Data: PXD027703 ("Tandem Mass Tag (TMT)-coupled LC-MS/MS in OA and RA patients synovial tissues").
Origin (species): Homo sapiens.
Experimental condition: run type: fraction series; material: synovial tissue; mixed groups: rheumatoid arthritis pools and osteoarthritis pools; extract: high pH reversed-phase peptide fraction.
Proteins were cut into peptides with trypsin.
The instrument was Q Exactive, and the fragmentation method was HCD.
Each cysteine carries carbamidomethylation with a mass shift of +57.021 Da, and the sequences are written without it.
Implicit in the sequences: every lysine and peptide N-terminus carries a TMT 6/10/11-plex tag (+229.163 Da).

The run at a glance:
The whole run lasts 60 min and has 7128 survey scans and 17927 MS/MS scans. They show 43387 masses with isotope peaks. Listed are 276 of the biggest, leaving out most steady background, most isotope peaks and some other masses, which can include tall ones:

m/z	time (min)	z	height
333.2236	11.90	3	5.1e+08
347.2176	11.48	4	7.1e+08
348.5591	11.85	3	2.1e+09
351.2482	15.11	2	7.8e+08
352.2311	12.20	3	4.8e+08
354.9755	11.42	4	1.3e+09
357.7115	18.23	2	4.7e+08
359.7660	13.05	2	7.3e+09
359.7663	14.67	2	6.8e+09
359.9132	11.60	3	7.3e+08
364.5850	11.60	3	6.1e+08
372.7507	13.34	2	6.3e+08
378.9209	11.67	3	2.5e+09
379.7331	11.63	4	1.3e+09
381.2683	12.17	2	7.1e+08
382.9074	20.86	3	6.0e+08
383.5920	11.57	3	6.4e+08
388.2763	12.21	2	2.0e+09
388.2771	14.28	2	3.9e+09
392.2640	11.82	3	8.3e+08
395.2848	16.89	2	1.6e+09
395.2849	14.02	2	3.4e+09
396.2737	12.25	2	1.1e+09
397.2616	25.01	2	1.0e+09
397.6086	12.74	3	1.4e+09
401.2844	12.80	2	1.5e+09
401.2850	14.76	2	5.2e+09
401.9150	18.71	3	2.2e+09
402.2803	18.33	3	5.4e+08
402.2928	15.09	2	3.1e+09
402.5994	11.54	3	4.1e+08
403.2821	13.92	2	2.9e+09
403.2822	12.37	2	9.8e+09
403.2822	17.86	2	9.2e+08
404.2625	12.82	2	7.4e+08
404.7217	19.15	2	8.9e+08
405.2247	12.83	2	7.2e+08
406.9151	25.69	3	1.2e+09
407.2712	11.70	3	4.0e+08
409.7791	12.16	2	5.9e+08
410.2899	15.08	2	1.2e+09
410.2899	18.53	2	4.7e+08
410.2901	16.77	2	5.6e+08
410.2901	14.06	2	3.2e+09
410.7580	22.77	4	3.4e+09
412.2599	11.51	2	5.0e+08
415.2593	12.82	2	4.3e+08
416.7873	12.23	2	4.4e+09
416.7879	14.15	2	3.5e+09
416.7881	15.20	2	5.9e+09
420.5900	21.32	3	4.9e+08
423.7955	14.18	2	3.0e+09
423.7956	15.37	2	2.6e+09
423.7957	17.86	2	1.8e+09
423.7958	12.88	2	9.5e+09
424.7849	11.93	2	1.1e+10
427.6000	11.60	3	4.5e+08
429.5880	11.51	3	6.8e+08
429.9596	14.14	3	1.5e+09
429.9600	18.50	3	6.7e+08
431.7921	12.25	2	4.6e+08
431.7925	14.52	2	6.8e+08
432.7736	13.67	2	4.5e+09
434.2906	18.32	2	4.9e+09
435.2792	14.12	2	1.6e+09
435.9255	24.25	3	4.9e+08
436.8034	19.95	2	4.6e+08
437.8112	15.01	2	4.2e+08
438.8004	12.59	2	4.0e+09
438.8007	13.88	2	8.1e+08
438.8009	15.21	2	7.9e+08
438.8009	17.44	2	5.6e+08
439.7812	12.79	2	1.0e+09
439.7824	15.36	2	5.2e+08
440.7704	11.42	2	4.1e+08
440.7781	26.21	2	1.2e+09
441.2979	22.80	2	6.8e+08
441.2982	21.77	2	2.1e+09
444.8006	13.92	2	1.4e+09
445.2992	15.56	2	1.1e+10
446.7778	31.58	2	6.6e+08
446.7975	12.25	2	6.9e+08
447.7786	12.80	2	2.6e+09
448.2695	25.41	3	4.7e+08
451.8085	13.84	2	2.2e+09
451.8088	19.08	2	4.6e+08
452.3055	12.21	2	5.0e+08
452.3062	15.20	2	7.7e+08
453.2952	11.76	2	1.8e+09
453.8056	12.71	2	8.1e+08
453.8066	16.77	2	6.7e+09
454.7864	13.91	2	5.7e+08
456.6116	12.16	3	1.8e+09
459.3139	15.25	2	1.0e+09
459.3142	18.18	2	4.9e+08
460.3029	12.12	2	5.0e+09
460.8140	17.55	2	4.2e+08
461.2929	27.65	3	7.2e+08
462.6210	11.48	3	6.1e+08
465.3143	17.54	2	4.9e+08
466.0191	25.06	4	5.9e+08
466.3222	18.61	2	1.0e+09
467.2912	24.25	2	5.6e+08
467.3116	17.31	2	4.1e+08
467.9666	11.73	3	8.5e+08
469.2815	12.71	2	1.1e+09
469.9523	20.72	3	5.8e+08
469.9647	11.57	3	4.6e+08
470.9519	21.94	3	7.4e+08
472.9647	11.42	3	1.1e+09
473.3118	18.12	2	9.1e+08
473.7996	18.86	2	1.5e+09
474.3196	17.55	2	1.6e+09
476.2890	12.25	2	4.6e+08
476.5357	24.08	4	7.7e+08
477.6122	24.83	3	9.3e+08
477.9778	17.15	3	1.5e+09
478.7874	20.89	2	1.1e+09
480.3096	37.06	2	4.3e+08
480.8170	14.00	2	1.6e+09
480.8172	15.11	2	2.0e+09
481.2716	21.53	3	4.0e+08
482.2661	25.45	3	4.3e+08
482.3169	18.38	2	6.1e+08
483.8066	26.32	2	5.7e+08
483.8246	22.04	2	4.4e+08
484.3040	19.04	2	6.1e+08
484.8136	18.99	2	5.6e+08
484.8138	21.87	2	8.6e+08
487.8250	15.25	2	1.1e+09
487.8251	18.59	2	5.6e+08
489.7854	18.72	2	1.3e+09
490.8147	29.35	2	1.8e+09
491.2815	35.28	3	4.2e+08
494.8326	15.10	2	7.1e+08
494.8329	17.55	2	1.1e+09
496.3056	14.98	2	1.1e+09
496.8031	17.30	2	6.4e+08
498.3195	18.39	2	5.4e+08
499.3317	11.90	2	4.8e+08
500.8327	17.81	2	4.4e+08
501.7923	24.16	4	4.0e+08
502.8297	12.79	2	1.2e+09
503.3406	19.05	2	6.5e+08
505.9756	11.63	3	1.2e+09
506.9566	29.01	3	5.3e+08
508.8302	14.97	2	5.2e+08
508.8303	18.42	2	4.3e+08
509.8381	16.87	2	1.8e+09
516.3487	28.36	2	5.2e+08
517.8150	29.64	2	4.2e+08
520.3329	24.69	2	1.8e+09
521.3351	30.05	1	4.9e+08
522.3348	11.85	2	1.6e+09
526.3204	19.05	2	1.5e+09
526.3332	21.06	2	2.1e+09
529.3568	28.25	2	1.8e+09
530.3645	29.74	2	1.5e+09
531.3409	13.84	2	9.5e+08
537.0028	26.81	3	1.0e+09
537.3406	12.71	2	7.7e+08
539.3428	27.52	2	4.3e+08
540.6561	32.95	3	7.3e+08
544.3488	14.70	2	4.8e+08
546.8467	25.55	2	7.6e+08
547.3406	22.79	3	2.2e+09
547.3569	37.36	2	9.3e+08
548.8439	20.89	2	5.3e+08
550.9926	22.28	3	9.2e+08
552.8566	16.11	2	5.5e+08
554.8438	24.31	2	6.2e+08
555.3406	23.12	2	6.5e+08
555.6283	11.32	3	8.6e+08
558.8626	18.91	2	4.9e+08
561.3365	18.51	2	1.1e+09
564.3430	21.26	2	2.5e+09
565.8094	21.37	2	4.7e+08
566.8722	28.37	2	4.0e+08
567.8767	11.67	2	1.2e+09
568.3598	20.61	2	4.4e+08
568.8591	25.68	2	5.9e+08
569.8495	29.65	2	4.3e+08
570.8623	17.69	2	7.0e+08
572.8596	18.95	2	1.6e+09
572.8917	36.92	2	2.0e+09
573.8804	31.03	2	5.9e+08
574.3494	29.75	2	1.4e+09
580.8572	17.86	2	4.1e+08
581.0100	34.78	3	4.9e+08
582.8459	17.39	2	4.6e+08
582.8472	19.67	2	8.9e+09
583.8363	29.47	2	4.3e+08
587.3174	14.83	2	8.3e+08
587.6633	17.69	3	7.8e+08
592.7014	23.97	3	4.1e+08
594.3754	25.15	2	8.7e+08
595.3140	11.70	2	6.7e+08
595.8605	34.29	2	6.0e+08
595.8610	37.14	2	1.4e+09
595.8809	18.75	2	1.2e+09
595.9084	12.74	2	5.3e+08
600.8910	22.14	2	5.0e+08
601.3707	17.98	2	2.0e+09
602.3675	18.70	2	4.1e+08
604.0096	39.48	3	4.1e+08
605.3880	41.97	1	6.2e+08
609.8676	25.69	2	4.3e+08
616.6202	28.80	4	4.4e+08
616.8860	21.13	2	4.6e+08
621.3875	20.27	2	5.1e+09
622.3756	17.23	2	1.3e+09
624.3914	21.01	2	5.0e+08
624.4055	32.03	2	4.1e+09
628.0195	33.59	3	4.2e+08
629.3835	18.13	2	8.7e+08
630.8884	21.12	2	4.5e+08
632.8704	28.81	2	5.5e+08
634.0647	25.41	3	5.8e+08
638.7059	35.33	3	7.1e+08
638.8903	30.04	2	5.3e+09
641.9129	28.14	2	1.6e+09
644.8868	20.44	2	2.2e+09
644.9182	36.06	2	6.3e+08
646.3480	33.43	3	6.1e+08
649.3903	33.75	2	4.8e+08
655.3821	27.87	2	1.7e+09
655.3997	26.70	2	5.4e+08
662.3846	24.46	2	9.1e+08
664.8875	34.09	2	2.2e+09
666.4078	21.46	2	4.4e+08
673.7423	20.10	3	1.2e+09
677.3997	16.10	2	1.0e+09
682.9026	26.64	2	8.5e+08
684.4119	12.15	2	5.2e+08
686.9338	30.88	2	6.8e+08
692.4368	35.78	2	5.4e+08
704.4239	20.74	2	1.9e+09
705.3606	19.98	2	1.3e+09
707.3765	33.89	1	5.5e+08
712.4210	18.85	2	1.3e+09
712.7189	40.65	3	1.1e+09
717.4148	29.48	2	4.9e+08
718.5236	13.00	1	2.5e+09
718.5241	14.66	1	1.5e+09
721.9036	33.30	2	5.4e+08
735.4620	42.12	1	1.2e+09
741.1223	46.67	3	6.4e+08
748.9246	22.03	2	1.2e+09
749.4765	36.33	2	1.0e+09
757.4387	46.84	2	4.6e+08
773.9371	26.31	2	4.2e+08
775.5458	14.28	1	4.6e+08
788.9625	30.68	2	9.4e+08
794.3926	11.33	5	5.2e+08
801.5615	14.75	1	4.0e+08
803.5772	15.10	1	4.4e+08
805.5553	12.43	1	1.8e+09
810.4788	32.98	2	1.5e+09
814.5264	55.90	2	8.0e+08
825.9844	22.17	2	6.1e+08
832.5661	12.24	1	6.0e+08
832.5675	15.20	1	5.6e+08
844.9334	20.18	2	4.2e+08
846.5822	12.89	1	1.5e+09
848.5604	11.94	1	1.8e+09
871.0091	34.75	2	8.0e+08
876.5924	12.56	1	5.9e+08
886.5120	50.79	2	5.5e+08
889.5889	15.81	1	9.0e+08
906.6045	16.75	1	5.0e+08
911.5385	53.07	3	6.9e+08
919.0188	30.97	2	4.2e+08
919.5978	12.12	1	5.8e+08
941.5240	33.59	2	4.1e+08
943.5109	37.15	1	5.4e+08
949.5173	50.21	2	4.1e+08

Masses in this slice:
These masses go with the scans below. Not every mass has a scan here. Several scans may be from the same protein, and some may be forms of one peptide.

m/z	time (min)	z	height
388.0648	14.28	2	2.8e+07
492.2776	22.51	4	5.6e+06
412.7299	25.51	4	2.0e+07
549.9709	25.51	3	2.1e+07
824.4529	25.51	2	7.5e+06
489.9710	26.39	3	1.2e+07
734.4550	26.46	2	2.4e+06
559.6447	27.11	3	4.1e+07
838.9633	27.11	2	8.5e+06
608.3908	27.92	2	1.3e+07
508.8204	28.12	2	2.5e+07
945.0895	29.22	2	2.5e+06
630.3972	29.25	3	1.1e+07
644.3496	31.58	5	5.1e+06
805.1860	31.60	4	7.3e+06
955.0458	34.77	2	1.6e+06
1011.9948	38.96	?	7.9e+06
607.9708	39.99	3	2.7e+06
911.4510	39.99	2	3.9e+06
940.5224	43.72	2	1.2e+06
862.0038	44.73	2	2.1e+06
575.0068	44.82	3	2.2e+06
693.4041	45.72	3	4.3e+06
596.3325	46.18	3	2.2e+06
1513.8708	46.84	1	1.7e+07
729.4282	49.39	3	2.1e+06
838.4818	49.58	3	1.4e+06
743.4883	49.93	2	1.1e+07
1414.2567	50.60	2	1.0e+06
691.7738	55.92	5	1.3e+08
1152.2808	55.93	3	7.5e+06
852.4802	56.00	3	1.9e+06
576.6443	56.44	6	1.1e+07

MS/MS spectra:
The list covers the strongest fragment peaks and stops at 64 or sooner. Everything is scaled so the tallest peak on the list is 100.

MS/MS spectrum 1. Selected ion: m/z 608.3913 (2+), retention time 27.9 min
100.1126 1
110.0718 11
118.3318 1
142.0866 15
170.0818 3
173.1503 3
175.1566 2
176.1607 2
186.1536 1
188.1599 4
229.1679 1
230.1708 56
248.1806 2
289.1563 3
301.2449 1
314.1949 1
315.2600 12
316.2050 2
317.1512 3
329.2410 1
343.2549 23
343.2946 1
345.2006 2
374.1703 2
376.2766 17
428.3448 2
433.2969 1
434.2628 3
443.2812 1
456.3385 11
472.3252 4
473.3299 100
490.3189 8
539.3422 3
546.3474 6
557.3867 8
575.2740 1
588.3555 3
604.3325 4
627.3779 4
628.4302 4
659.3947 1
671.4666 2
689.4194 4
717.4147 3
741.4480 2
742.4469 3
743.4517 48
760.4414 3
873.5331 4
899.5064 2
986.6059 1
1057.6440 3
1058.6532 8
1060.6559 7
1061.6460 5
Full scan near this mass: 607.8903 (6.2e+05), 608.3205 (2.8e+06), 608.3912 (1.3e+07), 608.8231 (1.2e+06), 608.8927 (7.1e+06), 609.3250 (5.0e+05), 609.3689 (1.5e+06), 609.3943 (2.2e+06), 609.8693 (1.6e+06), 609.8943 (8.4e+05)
Ranked matches:
* LLTADPK, 95%
Protein: Succinate--CoA ligase [GDP-forming] subunit beta, mitochondrial (SUCLG2, Q96I99) (or a close relative)
Assigned peaks:
230.17,intact tag
315.26,a1
343.25,b1
376.28,y1
428.34,a2
456.34,b2
473.33,y2
557.39,b3
588.36,y3
628.43,b4
659.39,y4
743.45,b5
760.44,y5
873.53,y6

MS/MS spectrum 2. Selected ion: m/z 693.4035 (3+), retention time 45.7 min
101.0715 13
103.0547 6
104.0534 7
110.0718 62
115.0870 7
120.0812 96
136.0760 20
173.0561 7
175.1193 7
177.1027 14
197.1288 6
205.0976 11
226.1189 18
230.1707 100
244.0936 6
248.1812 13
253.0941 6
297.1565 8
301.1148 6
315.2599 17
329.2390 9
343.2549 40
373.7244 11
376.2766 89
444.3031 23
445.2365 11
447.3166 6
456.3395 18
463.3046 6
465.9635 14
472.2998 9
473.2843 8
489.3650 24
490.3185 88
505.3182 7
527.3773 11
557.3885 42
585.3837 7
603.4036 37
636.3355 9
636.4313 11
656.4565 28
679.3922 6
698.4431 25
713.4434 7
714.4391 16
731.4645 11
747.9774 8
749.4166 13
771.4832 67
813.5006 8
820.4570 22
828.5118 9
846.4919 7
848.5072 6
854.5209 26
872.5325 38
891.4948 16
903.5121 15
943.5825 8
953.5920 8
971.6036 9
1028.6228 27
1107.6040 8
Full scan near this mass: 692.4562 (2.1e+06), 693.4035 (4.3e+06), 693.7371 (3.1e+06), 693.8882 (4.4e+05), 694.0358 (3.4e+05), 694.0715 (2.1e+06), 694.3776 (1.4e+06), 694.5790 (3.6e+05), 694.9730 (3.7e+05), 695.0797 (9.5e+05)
Ranked matches:
* LTIVDTVGFGDQINK, 99%
Protein: Septin-11 (SEPTIN11, Q9NVA2)
Assigned peaks:
101.07,imm(Q)
120.08,imm(F)
173.06,int(GD)
177.10,int(GF-CO)
205.10,int(GF)
230.17,intact tag
244.09,int(DQ)
301.11,int(GDQ)
315.26,a1
343.25,b1
376.28,y1
444.30,b2
490.32,y2
557.39,b3
603.40,y3
656.46,b4
714.44,y4-NH3
731.46,y4
771.48,b5
846.49,y5
854.52,b6-H2O
872.53,b6
903.51,y6
953.59,b7-H2O
971.60,b7
1028.62,b8
1107.60,y8

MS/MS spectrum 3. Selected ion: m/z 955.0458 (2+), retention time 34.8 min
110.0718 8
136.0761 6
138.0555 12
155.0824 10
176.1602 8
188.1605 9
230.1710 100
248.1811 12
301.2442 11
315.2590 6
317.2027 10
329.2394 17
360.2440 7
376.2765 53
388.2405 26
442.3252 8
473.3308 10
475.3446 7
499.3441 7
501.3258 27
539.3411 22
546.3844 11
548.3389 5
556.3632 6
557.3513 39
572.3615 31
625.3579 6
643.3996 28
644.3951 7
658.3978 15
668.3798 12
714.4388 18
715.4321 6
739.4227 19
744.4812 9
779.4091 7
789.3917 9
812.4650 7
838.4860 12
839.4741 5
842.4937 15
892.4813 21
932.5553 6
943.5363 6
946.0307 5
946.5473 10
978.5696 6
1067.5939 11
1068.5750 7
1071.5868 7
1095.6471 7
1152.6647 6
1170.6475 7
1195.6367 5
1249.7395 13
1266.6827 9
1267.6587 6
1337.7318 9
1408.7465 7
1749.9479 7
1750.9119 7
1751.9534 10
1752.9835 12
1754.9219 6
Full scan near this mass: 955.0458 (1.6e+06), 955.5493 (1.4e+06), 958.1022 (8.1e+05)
Ranked matches:
* SALAAAQTQVAEYK, 99%
Protein: Golgi integral membrane protein 4 (GOLIM4, O00461)
Assigned peaks:
136.08,imm(Y)
230.17,intact tag
317.20,b1
360.24,a2
376.28,y1
388.24,b2
473.33,a3
501.33,b3
539.34,y2
572.36,b4
643.40,b5
668.38,y3
714.44,b6
739.42,y4
838.49,y5
842.49,b7
943.54,b8
946.03,parent-H2O 2+
946.55,parent-NH3 2+
1067.59,y7
1071.59,b9
1152.66,b10-H2O
1170.65,b10
1195.64,y8
1266.68,y9
1337.73,y10
1408.75,y11

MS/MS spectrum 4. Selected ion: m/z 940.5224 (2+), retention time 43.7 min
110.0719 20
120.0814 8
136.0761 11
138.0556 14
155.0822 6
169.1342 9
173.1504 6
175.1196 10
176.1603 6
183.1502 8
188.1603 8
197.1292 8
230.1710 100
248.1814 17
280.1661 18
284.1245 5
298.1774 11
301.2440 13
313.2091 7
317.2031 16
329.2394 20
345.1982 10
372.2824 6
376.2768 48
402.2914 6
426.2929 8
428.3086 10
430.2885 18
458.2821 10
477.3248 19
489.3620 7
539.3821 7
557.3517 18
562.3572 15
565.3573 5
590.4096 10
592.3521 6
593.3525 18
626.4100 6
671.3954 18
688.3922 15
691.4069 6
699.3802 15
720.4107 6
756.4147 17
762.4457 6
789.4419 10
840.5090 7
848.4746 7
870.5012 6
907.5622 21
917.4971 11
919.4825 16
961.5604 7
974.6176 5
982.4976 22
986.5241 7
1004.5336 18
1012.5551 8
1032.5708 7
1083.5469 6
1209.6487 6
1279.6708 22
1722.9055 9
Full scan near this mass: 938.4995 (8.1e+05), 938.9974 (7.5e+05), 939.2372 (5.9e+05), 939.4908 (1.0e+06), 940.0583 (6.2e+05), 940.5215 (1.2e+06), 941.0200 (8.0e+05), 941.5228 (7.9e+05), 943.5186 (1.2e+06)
Ranked matches:
* VVQDAQTFAEWK, 98%
Protein: Alpha-N-acetylgalactosaminidase (NAGA, P17050)
Assigned peaks:
120.08,imm(F)
230.17,intact tag
301.24,a1
329.24,b1
376.28,y1
428.31,b2
562.36,y2
671.40,b4
691.41,y3
1209.65,y8

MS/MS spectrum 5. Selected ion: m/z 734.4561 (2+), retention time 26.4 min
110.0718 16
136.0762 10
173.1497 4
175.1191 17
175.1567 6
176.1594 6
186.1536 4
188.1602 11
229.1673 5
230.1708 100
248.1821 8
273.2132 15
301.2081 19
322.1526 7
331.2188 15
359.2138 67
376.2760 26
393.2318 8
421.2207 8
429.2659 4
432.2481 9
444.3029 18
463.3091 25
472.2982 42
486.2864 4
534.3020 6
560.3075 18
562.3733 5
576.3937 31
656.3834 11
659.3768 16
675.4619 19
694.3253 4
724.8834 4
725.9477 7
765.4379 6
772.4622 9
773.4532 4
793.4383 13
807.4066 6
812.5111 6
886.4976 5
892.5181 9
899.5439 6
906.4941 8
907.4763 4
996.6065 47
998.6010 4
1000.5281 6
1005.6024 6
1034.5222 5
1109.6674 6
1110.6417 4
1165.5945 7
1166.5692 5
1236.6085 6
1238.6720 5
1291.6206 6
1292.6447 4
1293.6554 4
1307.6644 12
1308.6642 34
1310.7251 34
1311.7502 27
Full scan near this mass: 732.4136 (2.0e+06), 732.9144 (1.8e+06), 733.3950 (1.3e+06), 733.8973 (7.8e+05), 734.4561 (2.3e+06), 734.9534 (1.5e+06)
Ranked matches:
* EIPSHVLSK, 99%
Protein: Elongin-C (ELOC, Q15369)
Assigned peaks:
110.07,imm(H)
230.17,intact tag
322.15,int(PSH)
331.22,a1
359.21,b1
376.28,y1
421.22,int(PSHV)
444.30,a2
463.31,y2
472.30,b2
534.30,int(PSHVL)
576.39,y3
656.38,b4
675.46,y4
793.44,b5
892.52,b6
996.61,y7
1005.60,b7

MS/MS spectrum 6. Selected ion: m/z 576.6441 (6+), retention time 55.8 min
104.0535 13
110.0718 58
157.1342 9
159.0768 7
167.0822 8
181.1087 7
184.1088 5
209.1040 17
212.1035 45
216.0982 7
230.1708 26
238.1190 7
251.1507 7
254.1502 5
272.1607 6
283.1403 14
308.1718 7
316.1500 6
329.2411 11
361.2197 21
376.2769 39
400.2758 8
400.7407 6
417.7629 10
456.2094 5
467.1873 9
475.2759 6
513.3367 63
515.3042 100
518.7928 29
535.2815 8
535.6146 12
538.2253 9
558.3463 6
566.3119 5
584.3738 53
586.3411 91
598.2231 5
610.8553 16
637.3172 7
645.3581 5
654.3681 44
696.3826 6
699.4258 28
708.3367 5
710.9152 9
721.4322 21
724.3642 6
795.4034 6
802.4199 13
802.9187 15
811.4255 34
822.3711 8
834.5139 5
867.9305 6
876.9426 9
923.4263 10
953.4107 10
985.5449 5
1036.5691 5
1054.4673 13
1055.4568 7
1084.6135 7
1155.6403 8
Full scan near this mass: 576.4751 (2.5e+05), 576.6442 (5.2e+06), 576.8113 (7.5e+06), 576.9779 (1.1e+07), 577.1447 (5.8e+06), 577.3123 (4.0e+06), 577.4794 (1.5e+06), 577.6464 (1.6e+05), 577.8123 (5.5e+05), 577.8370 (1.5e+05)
Ranked matches:
* VADALTNAVAHVDDMPNALSALSDLHAHK, 99%
Protein: Hemoglobin subunit alpha (HBA1, P69905) (or a close relative)
Assigned peaks:
104.05,imm(M)
110.07,imm(H)
159.08,int(SA)
181.11,int(AH-CO)
184.11,int(PN-CO)
209.10,int(AH)
212.10,int(PN)
216.10,int(TN)
230.17,intact tag
251.15,int(LH)
254.15,int(ALS-H2O)
272.16,int(ALS)
283.14,int(PNA)
308.17,int(VAH)
316.15,int(LSD)
329.24,b1
361.22,y4 2+
376.28,y1
400.28,b2
417.76,y5 2+
467.19,int(HVDD)
475.28,y6 2+
513.34,y2
515.30,b3
518.79,y7 2+
558.35,a4
584.37,y3
586.34,b4
610.86,y9 2+
645.36,y10-H2O 2+
654.37,y10 2+
699.43,b5
710.92,y11 2+
721.43,y4
802.42,b14-H2O 2+
802.92,b14-NH3 2+
811.43,b14 2+
834.51,y5
867.93,b15-H2O 2+
876.94,b15 2+
985.54,b8
1036.57,y7
1084.61,b9

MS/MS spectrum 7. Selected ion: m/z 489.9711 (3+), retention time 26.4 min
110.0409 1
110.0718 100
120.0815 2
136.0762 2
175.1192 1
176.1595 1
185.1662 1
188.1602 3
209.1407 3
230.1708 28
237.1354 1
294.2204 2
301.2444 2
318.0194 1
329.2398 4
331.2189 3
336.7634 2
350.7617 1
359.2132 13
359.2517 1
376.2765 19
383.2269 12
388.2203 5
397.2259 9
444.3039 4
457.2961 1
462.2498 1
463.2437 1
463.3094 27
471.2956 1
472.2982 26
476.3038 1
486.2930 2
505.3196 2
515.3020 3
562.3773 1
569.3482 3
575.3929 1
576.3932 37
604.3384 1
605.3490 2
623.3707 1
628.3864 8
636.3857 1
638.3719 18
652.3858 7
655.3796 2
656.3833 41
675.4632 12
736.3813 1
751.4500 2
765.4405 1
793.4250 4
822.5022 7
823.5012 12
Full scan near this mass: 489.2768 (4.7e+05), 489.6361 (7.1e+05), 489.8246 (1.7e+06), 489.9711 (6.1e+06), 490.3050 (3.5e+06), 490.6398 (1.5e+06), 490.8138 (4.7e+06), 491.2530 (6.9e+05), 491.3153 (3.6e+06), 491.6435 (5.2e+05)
Same neutral mass as scan 5, at another charge and at about the same time. Recurring here: scan 5's b1, b2, b4, y1, y2, y3 and y4.
Ranked matches:
* EIPSHVLSK, 99%
Protein: Elongin-C (ELOC, Q15369)
Assigned peaks:
110.07,imm(H)
209.14,int(HV-CO)
230.17,intact tag
237.14,int(HV)
331.22,a1
359.21,b1
359.25,y1-NH3
376.28,y1
388.22,b5-H2O 2+
397.23,b5 2+
444.30,a2
463.31,y2
472.30,b2
569.35,b3
576.39,y3
628.39,a4
638.37,b4-H2O
656.38,b4
675.46,y4

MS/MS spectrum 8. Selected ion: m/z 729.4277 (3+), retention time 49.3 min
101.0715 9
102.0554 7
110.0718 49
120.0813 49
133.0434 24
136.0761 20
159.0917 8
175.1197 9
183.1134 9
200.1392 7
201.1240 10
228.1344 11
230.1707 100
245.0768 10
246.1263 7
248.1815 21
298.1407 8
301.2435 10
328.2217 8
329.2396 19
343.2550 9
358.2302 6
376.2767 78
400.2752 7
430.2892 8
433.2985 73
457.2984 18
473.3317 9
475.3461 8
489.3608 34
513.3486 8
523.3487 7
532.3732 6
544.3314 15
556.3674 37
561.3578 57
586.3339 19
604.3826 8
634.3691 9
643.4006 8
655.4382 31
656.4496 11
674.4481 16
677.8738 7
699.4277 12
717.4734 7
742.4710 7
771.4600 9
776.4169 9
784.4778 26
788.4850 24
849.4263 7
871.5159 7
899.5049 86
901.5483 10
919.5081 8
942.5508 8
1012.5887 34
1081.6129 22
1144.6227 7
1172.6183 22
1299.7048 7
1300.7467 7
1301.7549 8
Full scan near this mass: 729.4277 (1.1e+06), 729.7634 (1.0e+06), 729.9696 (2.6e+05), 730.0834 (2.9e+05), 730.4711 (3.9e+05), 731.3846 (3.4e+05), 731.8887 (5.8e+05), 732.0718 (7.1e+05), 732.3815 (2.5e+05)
Ranked matches:
* VQVVEDICLLNIQGK, 99%
Protein: EMILIN-2 (EMILIN2, Q9BXX0)
Assigned peaks:
101.07,imm(Q)
102.06,imm(E)
133.04,imm(C(cam))
200.14,int(QV-CO)
228.13,int(QV)
230.17,intact tag
245.08,int(ED)
301.24,a1
329.24,b1
376.28,y1
433.30,y2
457.30,b2
544.33,y3-NH3
556.37,b3
561.36,y3
655.44,b4
674.45,y4
771.46,y5-NH3
784.48,b5
788.49,y5
871.52,a6
899.50,b6
1012.59,b7
1144.62,a8
1172.62,b8

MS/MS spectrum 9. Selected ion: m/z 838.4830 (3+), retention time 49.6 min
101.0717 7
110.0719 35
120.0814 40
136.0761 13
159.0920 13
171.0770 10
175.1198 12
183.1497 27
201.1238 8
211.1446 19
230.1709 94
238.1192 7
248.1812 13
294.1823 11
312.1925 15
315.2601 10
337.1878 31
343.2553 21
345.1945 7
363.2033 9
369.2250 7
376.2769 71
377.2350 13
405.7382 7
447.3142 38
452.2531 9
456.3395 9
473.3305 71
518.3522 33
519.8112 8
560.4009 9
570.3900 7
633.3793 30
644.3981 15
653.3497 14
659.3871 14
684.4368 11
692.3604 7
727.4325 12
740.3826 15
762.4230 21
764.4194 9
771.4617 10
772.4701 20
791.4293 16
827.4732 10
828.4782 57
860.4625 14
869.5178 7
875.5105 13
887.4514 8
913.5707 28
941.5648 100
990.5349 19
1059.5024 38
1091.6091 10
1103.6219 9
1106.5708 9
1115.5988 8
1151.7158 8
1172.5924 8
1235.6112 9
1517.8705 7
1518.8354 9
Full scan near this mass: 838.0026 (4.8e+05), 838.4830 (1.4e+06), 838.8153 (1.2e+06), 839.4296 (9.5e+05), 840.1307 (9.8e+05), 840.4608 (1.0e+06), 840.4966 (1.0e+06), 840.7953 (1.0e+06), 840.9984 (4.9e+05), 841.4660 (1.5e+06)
Ranked matches:
* ILNNSGLPITSAIDLEDAAK, 99%
Protein: Succinate--CoA ligase [GDP-forming] subunit beta, mitochondrial (SUCLG2, Q96I99)
Assigned peaks:
230.17,intact tag
294.18,int(PIT-H2O)
312.19,int(PIT)
315.26,a1
343.26,b1
376.28,y1
447.31,y2
456.34,b2
518.35,y3
570.39,b3
633.38,y4
762.42,y5
771.46,b5
828.48,b6
875.51,y6
913.57,a7
941.56,b7
990.53,y7
1103.62,y8
1151.72,b9

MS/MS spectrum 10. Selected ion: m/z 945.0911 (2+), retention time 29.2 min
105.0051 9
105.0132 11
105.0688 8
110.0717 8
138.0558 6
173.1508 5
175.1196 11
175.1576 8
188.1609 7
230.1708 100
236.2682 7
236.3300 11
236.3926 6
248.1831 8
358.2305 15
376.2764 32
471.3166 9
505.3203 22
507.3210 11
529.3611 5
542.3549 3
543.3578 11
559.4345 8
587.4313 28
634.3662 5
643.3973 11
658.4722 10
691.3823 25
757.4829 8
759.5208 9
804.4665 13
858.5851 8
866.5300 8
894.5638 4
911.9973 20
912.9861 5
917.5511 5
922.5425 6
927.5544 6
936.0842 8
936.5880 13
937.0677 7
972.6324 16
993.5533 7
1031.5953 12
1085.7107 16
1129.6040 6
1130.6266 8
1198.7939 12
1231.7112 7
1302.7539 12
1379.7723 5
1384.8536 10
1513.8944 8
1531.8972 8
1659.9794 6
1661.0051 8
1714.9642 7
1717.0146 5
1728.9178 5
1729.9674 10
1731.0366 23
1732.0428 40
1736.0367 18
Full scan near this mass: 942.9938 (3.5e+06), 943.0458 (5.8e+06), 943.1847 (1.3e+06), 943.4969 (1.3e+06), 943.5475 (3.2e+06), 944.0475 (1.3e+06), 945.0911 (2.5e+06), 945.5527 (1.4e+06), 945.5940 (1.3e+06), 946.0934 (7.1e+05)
Ranked matches:
* KATVNLLGEEK, 99%
Protein: Receptor expression-enhancing protein 5 (REEP5, Q00765)
Assigned peaks:
230.17,intact tag
376.28,y1
505.32,y2
543.36,b6 2+
559.43,a1
587.43,b1
634.37,y3
658.47,b2
691.38,y4
759.52,b3
804.47,y5
858.59,b4
917.55,y6
936.08,parent-H2O 2+
936.59,parent-NH3 2+
972.63,b5
1031.60,y7
1085.71,b6
1198.79,b7
1231.71,y9
1302.75,y10
1384.85,b9
1513.89,b10

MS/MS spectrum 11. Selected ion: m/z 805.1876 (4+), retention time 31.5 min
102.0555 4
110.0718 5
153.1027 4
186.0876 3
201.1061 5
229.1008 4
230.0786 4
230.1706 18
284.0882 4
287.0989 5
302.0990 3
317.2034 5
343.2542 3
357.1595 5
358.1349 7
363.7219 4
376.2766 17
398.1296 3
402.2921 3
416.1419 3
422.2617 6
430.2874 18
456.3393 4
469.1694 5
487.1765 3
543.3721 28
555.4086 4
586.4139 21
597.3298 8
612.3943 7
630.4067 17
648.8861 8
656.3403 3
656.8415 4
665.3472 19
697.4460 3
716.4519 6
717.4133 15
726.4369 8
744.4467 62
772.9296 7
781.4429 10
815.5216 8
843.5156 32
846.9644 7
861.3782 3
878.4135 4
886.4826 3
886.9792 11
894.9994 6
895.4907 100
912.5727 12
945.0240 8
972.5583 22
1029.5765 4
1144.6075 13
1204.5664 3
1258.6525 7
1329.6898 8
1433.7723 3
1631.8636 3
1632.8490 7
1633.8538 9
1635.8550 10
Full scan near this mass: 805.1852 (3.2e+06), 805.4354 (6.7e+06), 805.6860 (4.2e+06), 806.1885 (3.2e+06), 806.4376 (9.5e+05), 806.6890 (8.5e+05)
Ranked matches:
* SLLSNVEGDNAVPMQHNNRPTQPLK, 99%
Protein: Carbonic anhydrase 1 (CA1, P00915)
Assigned peaks:
102.06,imm(E)
110.07,imm(H)
186.09,int(NA)
201.11,int(PM-CO)
229.10,int(PM)
230.08,int(DN)
230.17,intact tag
284.09,int(EGD-H2O)
287.10,int(GDN)
302.10,int(EGD)
317.20,b1
357.16,int(PMQ)
358.13,int(GDNA)
376.28,y1
402.29,a2
416.14,int(EGDN)
430.29,b2
543.37,b3
586.41,y3
597.33,y13 3+
612.39,b4-H2O
630.41,b4
648.89,y9 2+
697.45,y4-NH3
716.45,a5
717.41,y10 2+
726.44,b5-H2O
744.45,b5
772.93,y11-NH3 2+
781.44,y11 2+
815.52,y5
843.52,b6
846.96,y12 2+
886.48,y13-H2O 2+
886.98,y13-NH3 2+
895.49,y13 2+
912.57,y6
945.02,y14 2+
972.56,b7
1029.58,b8
1144.61,b9
1258.65,b10
1329.69,b11

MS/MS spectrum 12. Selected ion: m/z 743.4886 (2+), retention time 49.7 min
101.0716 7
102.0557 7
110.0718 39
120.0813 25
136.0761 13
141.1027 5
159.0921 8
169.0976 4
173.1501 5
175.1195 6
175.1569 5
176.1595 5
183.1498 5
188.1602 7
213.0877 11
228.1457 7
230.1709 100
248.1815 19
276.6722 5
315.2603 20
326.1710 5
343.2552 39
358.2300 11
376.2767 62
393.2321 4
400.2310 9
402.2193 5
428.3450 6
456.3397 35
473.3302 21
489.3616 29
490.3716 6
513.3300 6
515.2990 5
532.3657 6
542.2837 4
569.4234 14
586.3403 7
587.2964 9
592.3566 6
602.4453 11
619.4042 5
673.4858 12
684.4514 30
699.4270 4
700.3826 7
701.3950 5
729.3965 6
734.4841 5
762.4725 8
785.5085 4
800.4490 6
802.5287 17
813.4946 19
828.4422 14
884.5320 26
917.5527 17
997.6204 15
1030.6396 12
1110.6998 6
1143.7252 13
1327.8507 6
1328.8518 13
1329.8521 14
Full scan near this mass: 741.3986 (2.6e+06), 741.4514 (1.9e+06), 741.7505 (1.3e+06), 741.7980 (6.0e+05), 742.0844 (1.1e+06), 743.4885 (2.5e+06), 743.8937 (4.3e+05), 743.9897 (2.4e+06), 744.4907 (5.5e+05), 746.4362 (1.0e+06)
Ranked matches:
* LLIDEAILK, 99%
Protein: Serine--tRNA ligase, cytoplasmic (SARS1, P49591)
Assigned peaks:
102.06,imm(E)
230.17,intact tag
315.26,a1
343.26,b1
376.28,y1
428.35,a2
456.34,b2
489.36,y2
569.42,b3
602.45,y3
673.49,y4
684.45,b4
734.48,parent-H2O 2+
802.53,y5
813.49,b5
884.53,b6
917.55,y6
997.62,b7
1030.64,y7
1110.70,b8
1143.73,y8

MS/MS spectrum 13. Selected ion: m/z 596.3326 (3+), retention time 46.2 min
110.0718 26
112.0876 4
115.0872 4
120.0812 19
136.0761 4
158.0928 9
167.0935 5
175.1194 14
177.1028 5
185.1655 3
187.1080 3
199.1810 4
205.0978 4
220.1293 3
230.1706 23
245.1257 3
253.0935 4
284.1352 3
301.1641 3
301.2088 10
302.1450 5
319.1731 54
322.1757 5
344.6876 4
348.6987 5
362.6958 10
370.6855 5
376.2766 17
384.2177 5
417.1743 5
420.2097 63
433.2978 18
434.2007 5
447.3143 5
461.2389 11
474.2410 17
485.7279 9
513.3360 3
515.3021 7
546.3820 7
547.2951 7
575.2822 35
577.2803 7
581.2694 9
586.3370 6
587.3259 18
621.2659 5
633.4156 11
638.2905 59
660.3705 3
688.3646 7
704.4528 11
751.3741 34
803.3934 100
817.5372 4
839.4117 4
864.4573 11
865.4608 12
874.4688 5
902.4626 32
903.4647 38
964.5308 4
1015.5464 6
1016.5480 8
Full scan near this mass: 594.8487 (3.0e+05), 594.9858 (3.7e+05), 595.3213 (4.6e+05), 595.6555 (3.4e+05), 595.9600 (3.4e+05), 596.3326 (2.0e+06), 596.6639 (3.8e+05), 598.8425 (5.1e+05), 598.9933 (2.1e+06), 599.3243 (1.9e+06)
Ranked matches:
* EDLHDMLASLGK, 99%
Protein: Myosin regulatory light polypeptide 9 (MYL9, P24844) (or a close relative)
Assigned peaks:
110.07,imm(H)
230.17,intact tag
362.70,b4 2+
376.28,y1
420.21,b5 2+
433.30,y2
474.24,b2
485.73,b6 2+
546.38,y3
587.33,b3
633.42,y4
704.45,y5
817.54,y6
839.41,b5

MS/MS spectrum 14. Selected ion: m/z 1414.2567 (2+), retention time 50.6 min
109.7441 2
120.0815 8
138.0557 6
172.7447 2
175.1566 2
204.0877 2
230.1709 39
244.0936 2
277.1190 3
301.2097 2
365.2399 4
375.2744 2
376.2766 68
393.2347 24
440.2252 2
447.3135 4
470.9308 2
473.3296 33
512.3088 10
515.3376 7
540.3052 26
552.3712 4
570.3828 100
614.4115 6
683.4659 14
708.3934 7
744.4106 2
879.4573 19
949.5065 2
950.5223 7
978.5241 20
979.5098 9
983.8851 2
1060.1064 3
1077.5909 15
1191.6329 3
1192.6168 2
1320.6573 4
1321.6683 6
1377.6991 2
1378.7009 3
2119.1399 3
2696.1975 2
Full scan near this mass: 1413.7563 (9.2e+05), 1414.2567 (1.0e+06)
Ranked matches:
* YFPAGNVVNEGFFEENVLPPK via the M+2 peak, 90%
* YFPAGNVVN(deam)EGFFEENVLPPK via the M+1 peak, 5%
The 1 Da shift has two readings: isotope or deamidation.
Protein: Golgi-associated plant pathogenesis-related protein 1 (GLIPR2, Q9H4G4)
Assigned peaks under the best match:
120.08,imm(F)
230.17,intact tag
244.09,int(NE)
277.12,int(FE)
365.24,a1
376.28,y1
393.23,b1
473.33,y2
512.31,a2
540.31,b2
552.37,y3-H2O
570.38,y3
683.47,y4
708.39,b4
744.41,y11-H2O 2+
879.46,b6
978.52,b7
1077.59,b8
1191.63,b9
1377.70,b11
1378.70,b11 M+1

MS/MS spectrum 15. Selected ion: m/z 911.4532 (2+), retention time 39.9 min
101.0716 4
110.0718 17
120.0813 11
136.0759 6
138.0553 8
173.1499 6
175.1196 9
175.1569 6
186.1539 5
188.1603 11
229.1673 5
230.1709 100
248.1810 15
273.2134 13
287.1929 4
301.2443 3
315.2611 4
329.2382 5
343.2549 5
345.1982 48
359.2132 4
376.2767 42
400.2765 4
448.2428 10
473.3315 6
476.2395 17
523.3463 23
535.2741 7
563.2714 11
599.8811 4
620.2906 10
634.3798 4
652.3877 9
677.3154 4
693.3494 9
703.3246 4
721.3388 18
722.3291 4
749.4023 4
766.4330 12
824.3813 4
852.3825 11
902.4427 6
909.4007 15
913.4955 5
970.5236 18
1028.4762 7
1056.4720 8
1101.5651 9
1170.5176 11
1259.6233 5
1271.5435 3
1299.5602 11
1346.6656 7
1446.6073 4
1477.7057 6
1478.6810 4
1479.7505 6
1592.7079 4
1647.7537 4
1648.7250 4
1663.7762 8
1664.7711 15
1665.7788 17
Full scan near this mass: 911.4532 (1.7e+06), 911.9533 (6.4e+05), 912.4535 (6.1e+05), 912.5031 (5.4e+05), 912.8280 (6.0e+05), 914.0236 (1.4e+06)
Ranked matches:
* DMSGTMGFNEFK, 99%
Protein: Sorcin (SRI, P30626)
Assigned peaks:
120.08,imm(F)
230.17,intact tag
345.20,b1
376.28,y1
448.24,a2
476.24,b2
523.35,y2
535.27,a3
563.27,b3
620.29,b4
634.38,y3-H2O
652.39,y3
693.35,a5
703.32,b5-H2O
721.34,b5
749.40,y4-NH3
766.43,y4
824.38,a6
852.38,b6
902.44,parent-H2O 2+
909.40,b7
913.50,y5
970.52,y6
1028.48,a8
1056.47,b8
1101.57,y7
1170.52,b9
1259.62,y9
1299.56,b10
1346.67,y10
1477.71,y11

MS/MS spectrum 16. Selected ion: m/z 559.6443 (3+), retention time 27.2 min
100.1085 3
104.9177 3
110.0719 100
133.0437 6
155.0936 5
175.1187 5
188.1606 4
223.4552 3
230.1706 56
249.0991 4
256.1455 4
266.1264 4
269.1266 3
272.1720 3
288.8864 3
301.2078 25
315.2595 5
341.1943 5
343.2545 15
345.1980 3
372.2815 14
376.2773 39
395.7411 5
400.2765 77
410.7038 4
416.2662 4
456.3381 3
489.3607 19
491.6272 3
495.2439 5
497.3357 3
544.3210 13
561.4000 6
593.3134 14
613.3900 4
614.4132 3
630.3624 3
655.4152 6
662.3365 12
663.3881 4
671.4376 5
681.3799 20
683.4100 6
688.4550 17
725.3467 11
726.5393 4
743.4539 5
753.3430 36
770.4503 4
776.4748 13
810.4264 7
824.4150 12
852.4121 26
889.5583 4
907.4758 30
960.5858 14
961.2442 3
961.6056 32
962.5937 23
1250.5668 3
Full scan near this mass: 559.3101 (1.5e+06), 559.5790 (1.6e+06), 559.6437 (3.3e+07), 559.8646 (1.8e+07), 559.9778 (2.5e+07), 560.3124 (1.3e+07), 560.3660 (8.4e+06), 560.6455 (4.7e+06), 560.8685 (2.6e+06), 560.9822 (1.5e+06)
Ranked matches:
* DFTCVHQALK, 98%
Protein: Plasma protease C1 inhibitor (SERPING1, P05155)
Assigned peaks:
110.07,imm(H)
133.04,imm(C(cam))
230.17,intact tag
345.20,b1
376.28,y1
489.36,y2
495.24,b6 2+
593.31,b3
688.46,y4
725.35,a4
753.34,b4
824.42,a5
852.41,b5

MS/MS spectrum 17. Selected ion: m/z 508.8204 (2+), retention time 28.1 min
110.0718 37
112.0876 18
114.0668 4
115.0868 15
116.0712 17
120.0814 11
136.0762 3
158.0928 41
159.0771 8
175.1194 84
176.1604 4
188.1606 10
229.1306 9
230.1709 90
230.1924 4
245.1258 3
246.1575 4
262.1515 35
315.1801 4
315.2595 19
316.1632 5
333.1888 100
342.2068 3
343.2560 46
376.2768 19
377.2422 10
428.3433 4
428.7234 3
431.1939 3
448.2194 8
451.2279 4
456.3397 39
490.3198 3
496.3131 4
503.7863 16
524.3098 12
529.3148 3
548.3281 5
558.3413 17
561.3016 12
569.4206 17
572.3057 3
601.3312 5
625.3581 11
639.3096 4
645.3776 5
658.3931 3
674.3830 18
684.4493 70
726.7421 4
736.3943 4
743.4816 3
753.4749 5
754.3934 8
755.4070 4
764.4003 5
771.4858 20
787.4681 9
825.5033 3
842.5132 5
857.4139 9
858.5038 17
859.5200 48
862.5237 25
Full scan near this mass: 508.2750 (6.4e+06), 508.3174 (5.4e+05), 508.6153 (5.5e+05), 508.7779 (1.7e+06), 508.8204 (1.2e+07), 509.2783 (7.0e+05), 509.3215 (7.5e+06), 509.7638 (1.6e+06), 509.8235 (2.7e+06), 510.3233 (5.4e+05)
Ranked matches:
* LILDSAR, 99%
Protein: Transketolase (TKT, P29401)
Assigned peaks:
112.09,imm(R-NH3)
158.09,y1-NH3
159.08,int(SA)
175.12,y1
229.13,y2-NH3
230.17,intact tag
246.16,y2
315.18,y3-H2O
315.26,a1
316.16,y3-NH3
333.19,y3
343.26,b1
428.34,a2
431.19,y4-NH3
448.22,y4
456.34,b2
561.30,y5
569.42,b3
674.38,y6
684.45,b4
753.47,b5-H2O
771.49,b5
842.51,b6

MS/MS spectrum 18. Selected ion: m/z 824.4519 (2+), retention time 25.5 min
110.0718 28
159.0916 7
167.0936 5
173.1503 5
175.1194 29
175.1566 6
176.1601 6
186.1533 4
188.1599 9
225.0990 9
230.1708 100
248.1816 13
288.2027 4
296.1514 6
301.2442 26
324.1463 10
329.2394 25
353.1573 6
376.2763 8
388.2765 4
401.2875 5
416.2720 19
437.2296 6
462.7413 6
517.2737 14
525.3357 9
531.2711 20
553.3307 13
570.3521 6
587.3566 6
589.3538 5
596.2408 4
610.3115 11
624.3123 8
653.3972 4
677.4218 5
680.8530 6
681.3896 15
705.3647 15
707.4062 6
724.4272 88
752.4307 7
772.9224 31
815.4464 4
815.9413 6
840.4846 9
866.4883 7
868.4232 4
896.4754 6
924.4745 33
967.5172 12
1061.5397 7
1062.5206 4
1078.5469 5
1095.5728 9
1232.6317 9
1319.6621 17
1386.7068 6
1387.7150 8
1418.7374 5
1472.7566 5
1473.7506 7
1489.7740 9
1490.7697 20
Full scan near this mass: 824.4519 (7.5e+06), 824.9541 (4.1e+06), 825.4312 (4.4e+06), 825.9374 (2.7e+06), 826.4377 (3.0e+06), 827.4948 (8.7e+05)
Ranked matches:
* VSHQAGDHWLIR, 99%
Protein: Major vault protein (MVP, Q14764)
Assigned peaks:
110.07,imm(H)
159.09,imm(W)
175.12,y1
225.10,int(SH)
230.17,intact tag
288.20,y2
296.15,int(HW-CO)
301.24,a1
324.15,int(HW)
329.24,b1
353.16,int(SHQ)
388.28,a2
401.29,y3
416.27,b2
437.23,int(HWL)
462.74,b7 2+
525.34,a3
531.27,b8 2+
553.33,b3
624.31,b9 2+
653.40,a4
680.85,b10 2+
681.39,b4
707.41,y5-NH3
724.43,y5
752.43,b5
815.45,parent-H2O 2+
815.94,parent-NH3 2+
896.48,y7
924.47,b7
967.52,y8
1061.54,b8
1078.55,y9-NH3
1095.57,y9
1232.63,y10
1319.66,y11

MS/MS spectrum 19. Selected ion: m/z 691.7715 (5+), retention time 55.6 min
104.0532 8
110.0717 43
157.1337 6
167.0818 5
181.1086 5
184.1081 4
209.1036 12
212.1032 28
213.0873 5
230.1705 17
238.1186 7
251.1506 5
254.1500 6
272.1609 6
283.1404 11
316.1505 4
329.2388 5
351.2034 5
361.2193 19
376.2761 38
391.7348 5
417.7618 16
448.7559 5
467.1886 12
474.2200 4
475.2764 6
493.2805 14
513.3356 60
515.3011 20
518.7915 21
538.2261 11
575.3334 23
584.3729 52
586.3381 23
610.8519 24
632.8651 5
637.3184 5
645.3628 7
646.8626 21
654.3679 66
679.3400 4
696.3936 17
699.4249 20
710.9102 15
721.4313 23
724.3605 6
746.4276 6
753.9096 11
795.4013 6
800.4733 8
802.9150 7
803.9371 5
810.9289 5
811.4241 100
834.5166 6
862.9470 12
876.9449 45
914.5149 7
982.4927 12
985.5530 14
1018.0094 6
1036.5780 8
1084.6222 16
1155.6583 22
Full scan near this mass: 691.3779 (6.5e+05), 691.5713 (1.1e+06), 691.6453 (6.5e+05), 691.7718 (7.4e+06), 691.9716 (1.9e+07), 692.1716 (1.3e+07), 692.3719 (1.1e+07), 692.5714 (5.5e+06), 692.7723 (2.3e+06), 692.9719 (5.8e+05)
Same neutral mass as scan 6, at another charge and at about the same time. Shared peaks include scan 6's y5, y5 2+, y6 2+, y7, y7 2+, y9 2+, y10 2+ and y11 2+.
Ranked matches:
* VADALTNAVAHVDDMPNALSALSDLHAHK, 99%
Protein: Hemoglobin subunit alpha (HBA1, P69905) (or a close relative)
Assigned peaks:
104.05,imm(M)
110.07,imm(H)
181.11,int(AH-CO)
184.11,int(PN-CO)
209.10,int(AH)
212.10,int(PN)
230.17,intact tag
251.15,int(LH)
254.15,int(ALS-H2O)
272.16,int(ALS)
283.14,int(PNA)
316.15,int(LSD)
329.24,b1
361.22,y4 2+
376.28,y1
417.76,y5 2+
467.19,int(HVDD)
475.28,y6 2+
513.34,y2
515.30,b3
518.79,y7 2+
575.33,y8 2+
584.37,y3
586.34,b4
610.85,y9 2+
645.36,y10-H2O 2+
646.86,b11 2+
654.37,y10 2+
696.39,b12 2+
699.42,b5
710.91,y11 2+
721.43,y4
746.43,y12 2+
753.91,b13 2+
800.47,b6
802.92,b14-NH3 2+
811.42,b14 2+
834.52,y5
876.94,b15 2+
914.51,b7
982.49,b17 2+
985.55,b8
1018.01,b18 2+
1036.58,y7
1084.62,b9
1155.66,b10

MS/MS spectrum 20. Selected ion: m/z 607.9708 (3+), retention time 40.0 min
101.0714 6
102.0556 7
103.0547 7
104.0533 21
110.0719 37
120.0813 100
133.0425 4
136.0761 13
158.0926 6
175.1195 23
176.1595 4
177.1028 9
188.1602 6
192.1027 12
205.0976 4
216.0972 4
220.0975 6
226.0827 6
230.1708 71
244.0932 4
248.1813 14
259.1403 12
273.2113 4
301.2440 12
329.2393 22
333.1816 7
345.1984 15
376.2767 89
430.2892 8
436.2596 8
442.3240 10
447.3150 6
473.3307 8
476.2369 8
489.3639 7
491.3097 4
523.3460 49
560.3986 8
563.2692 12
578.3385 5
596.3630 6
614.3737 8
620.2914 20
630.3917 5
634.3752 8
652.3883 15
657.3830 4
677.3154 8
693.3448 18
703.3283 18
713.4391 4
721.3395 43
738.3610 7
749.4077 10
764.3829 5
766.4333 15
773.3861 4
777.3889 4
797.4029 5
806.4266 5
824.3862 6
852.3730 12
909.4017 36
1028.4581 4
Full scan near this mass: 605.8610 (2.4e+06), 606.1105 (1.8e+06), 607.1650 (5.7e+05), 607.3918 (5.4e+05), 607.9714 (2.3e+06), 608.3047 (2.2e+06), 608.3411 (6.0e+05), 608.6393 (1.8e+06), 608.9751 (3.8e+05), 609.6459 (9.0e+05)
Same neutral mass as scan 15, at another charge and at about the same time. Shared peaks include that scan's b4, b5, b6, b7, y1, y2, y3 and y4.
Ranked matches:
* DMSGTMGFNEFK, 99%
Protein: Sorcin (SRI, P30626)
Assigned peaks:
102.06,imm(E)
104.05,imm(M)
120.08,imm(F)
177.10,int(GF-CO)
205.10,int(GF)
216.10,int(NE-CO)
226.08,int(NE-H2O)
230.17,intact tag
244.09,int(NE)
345.20,b1
376.28,y1
476.24,b2
523.35,y2
563.27,b3
620.29,b4
634.38,y3-H2O
652.39,y3
693.34,a5
703.33,b5-H2O
721.34,b5
749.41,y4-NH3
766.43,y4
824.39,a6
852.37,b6
909.40,b7

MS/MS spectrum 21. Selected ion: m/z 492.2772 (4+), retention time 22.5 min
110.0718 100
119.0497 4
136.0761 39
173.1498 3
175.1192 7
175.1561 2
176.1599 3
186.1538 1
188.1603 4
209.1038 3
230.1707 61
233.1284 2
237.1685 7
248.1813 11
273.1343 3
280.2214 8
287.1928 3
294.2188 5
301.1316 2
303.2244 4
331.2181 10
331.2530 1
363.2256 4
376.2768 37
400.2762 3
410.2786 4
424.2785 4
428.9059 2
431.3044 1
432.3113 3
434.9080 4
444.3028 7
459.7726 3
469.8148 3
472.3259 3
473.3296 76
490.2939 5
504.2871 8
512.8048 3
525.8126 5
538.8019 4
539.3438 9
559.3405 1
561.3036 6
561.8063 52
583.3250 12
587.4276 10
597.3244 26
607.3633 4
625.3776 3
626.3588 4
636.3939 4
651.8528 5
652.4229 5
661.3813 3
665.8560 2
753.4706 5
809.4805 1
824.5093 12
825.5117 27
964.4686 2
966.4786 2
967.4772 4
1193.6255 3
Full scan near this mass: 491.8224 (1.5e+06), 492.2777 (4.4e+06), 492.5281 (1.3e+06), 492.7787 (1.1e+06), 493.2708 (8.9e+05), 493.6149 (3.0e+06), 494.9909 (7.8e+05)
Ranked matches:
* KPYCN(deam)AHYPK, 99%
Protein: LIM and SH3 domain protein 1 (LASP1, Q14847) (or a close relative)
Assigned peaks:
110.07,imm(H)
136.08,imm(Y)
209.10,int(AH)
230.17,intact tag
237.17,y2 2+
273.13,int(HY-CO)
294.22,b1 2+
301.13,int(HY)
376.28,y1
424.28,b3 2+
473.33,y2
504.29,b4 2+
561.81,b5 2+
587.43,b1
597.32,b6 2+
636.39,y3
665.86,b7 2+

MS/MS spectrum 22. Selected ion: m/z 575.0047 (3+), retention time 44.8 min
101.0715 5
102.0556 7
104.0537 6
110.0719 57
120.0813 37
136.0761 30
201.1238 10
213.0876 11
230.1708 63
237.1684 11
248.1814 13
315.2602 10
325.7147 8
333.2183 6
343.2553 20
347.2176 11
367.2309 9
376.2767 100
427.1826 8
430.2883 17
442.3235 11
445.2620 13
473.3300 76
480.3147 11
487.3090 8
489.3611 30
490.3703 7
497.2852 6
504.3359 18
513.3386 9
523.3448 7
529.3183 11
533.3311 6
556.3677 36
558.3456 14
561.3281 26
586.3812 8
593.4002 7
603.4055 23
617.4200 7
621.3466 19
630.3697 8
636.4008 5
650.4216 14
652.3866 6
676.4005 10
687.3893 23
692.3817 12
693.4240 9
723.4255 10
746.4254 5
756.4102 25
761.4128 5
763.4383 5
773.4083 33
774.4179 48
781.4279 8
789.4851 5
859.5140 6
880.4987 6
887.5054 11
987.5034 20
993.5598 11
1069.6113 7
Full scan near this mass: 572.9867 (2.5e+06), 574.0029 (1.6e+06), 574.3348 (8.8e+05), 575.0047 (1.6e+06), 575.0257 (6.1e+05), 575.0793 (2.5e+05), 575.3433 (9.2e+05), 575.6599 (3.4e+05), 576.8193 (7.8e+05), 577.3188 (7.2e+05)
Ranked matches:
* TNLESILSYPK, 90%
Protein: Plasma protease C1 inhibitor (SERPING1, P05155)
Assigned peaks:
102.06,imm(E)
136.08,imm(Y)
230.17,intact tag
237.17,y2 2+
376.28,y1
445.26,b2
473.33,y2
558.35,b3
687.39,b4
723.43,y4
746.43,a5
756.41,b5-H2O
774.42,b5
859.51,a6
887.51,b6
1069.61,b8-H2O
Apparently also in the isolation window: HLLGVEDLLQK/3 at m/z 575.02, with b2 480.31, y2 504.34, b3 593.40, y3 617.42, b4 650.42, b7 993.56

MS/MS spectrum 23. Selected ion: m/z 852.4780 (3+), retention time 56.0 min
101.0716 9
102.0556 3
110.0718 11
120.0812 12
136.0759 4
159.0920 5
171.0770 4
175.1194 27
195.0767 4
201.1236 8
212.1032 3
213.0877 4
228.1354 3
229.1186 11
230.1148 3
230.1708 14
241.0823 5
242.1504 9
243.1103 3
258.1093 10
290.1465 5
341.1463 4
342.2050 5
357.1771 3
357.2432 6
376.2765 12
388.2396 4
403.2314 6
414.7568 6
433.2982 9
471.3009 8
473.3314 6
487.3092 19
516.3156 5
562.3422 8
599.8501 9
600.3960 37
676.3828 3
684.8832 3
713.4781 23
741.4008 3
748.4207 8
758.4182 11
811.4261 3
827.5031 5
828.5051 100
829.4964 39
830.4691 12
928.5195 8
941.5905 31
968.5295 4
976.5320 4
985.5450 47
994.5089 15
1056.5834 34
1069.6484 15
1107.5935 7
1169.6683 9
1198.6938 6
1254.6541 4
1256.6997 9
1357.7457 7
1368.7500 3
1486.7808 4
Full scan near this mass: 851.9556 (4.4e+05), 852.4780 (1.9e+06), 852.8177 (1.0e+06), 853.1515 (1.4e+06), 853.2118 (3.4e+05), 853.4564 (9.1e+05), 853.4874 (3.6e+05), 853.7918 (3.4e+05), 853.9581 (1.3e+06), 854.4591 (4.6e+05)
Ranked matches:
* GTVLLDLQETSLAGVANQLLDR, 99%
Protein: Band 3 anion transport protein (SLC4A1, P02730)
Assigned peaks:
101.07,imm(Q)
102.06,imm(E)
175.12,y1
201.12,int(TV)
228.14,int(AGV)
229.12,int(LD)
230.11,int(QE-CO)
230.17,intact tag
242.15,int(LQ)
243.11,int(NQ)
258.11,int(QE)
290.15,y2
342.21,int(LLD)
357.18,int(DLQ)
388.24,b2
403.23,y3
487.31,b3
516.32,y4
600.40,b4
713.48,b5
758.42,y6
828.51,b6
928.52,y8
941.59,b7
985.55,y9
1056.58,y10
1069.65,b8
1169.67,y11
1198.69,b9
1256.70,y12
1357.75,y13
1368.75,b11-H2O
1486.78,y14

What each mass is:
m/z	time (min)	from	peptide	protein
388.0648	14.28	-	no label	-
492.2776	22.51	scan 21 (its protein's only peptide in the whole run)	KPYCN(deam)AHYPK	LASP1 (or a close relative) (rests on one peptide)
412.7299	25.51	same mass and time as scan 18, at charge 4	VSHQAGDHWLIR	MVP
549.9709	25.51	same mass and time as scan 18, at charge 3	VSHQAGDHWLIR	MVP
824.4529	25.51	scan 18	VSHQAGDHWLIR	MVP
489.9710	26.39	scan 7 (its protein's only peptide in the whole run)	EIPSHVLSK	ELOC (rests on one peptide)
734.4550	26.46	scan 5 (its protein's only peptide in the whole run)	EIPSHVLSK	ELOC (rests on one peptide)
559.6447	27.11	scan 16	DFTCVHQALK	SERPING1
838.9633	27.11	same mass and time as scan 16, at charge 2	DFTCVHQALK	SERPING1
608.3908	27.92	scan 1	LLTADPK	SUCLG2 (or a close relative)
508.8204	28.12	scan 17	LILDSAR	TKT
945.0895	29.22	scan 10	KATVNLLGEEK	REEP5
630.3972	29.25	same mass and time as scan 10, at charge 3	KATVNLLGEEK	REEP5
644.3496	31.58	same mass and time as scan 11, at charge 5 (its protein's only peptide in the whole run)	SLLSNVEGDNAVPMQHNNRPTQPLK	CA1 (rests on one peptide)
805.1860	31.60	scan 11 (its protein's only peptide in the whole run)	SLLSNVEGDNAVPMQHNNRPTQPLK	CA1 (rests on one peptide)
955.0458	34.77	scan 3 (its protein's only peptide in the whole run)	SALAAAQTQVAEYK	GOLIM4 (rests on one peptide)
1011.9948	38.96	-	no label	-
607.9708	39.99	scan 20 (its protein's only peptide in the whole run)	DMSGTMGFNEFK	SRI (rests on one peptide)
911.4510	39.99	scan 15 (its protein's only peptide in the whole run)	DMSGTMGFNEFK	SRI (rests on one peptide)
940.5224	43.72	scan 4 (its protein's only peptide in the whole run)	VVQDAQTFAEWK	NAGA (rests on one peptide)
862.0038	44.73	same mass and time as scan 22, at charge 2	TNLESILSYPK	SERPING1
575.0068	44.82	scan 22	TNLESILSYPK	SERPING1
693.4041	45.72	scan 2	LTIVDTVGFGDQINK	SEPTIN11
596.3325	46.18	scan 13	EDLHDMLASLGK	MYL9 (or a close relative)
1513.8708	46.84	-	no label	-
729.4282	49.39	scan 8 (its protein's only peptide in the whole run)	VQVVEDICLLNIQGK	EMILIN2 (rests on one peptide)
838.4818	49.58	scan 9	ILNNSGLPITSAIDLEDAAK	SUCLG2
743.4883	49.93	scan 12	LLIDEAILK	SARS1
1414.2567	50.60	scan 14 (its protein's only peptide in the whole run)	YFPAGNVVNEGFFEENVLPPK via the M+2 peak	GLIPR2 (rests on one peptide)
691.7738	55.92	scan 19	VADALTNAVAHVDDMPNALSALSDLHAHK	HBA1 (or a close relative)
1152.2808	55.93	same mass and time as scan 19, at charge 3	VADALTNAVAHVDDMPNALSALSDLHAHK	HBA1 (or a close relative)
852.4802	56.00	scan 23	GTVLLDLQETSLAGVANQLLDR	SLC4A1
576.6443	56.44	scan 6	VADALTNAVAHVDDMPNALSALSDLHAHK	HBA1 (or a close relative)

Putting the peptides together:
- Scans 1 and 9: 2 peptides of Succinate--CoA ligase [GDP-forming] subunit beta, mitochondrial (SUCLG2, Q96I99). These scans cover residues 348-354 and 404-423 of its 432 residues. 1 of the peptides could also come from a close relative.
- Scans 16 and 22: 2 peptides of Plasma protease C1 inhibitor (SERPING1, P05155). These scans cover residues 191-211 of its 500 residues.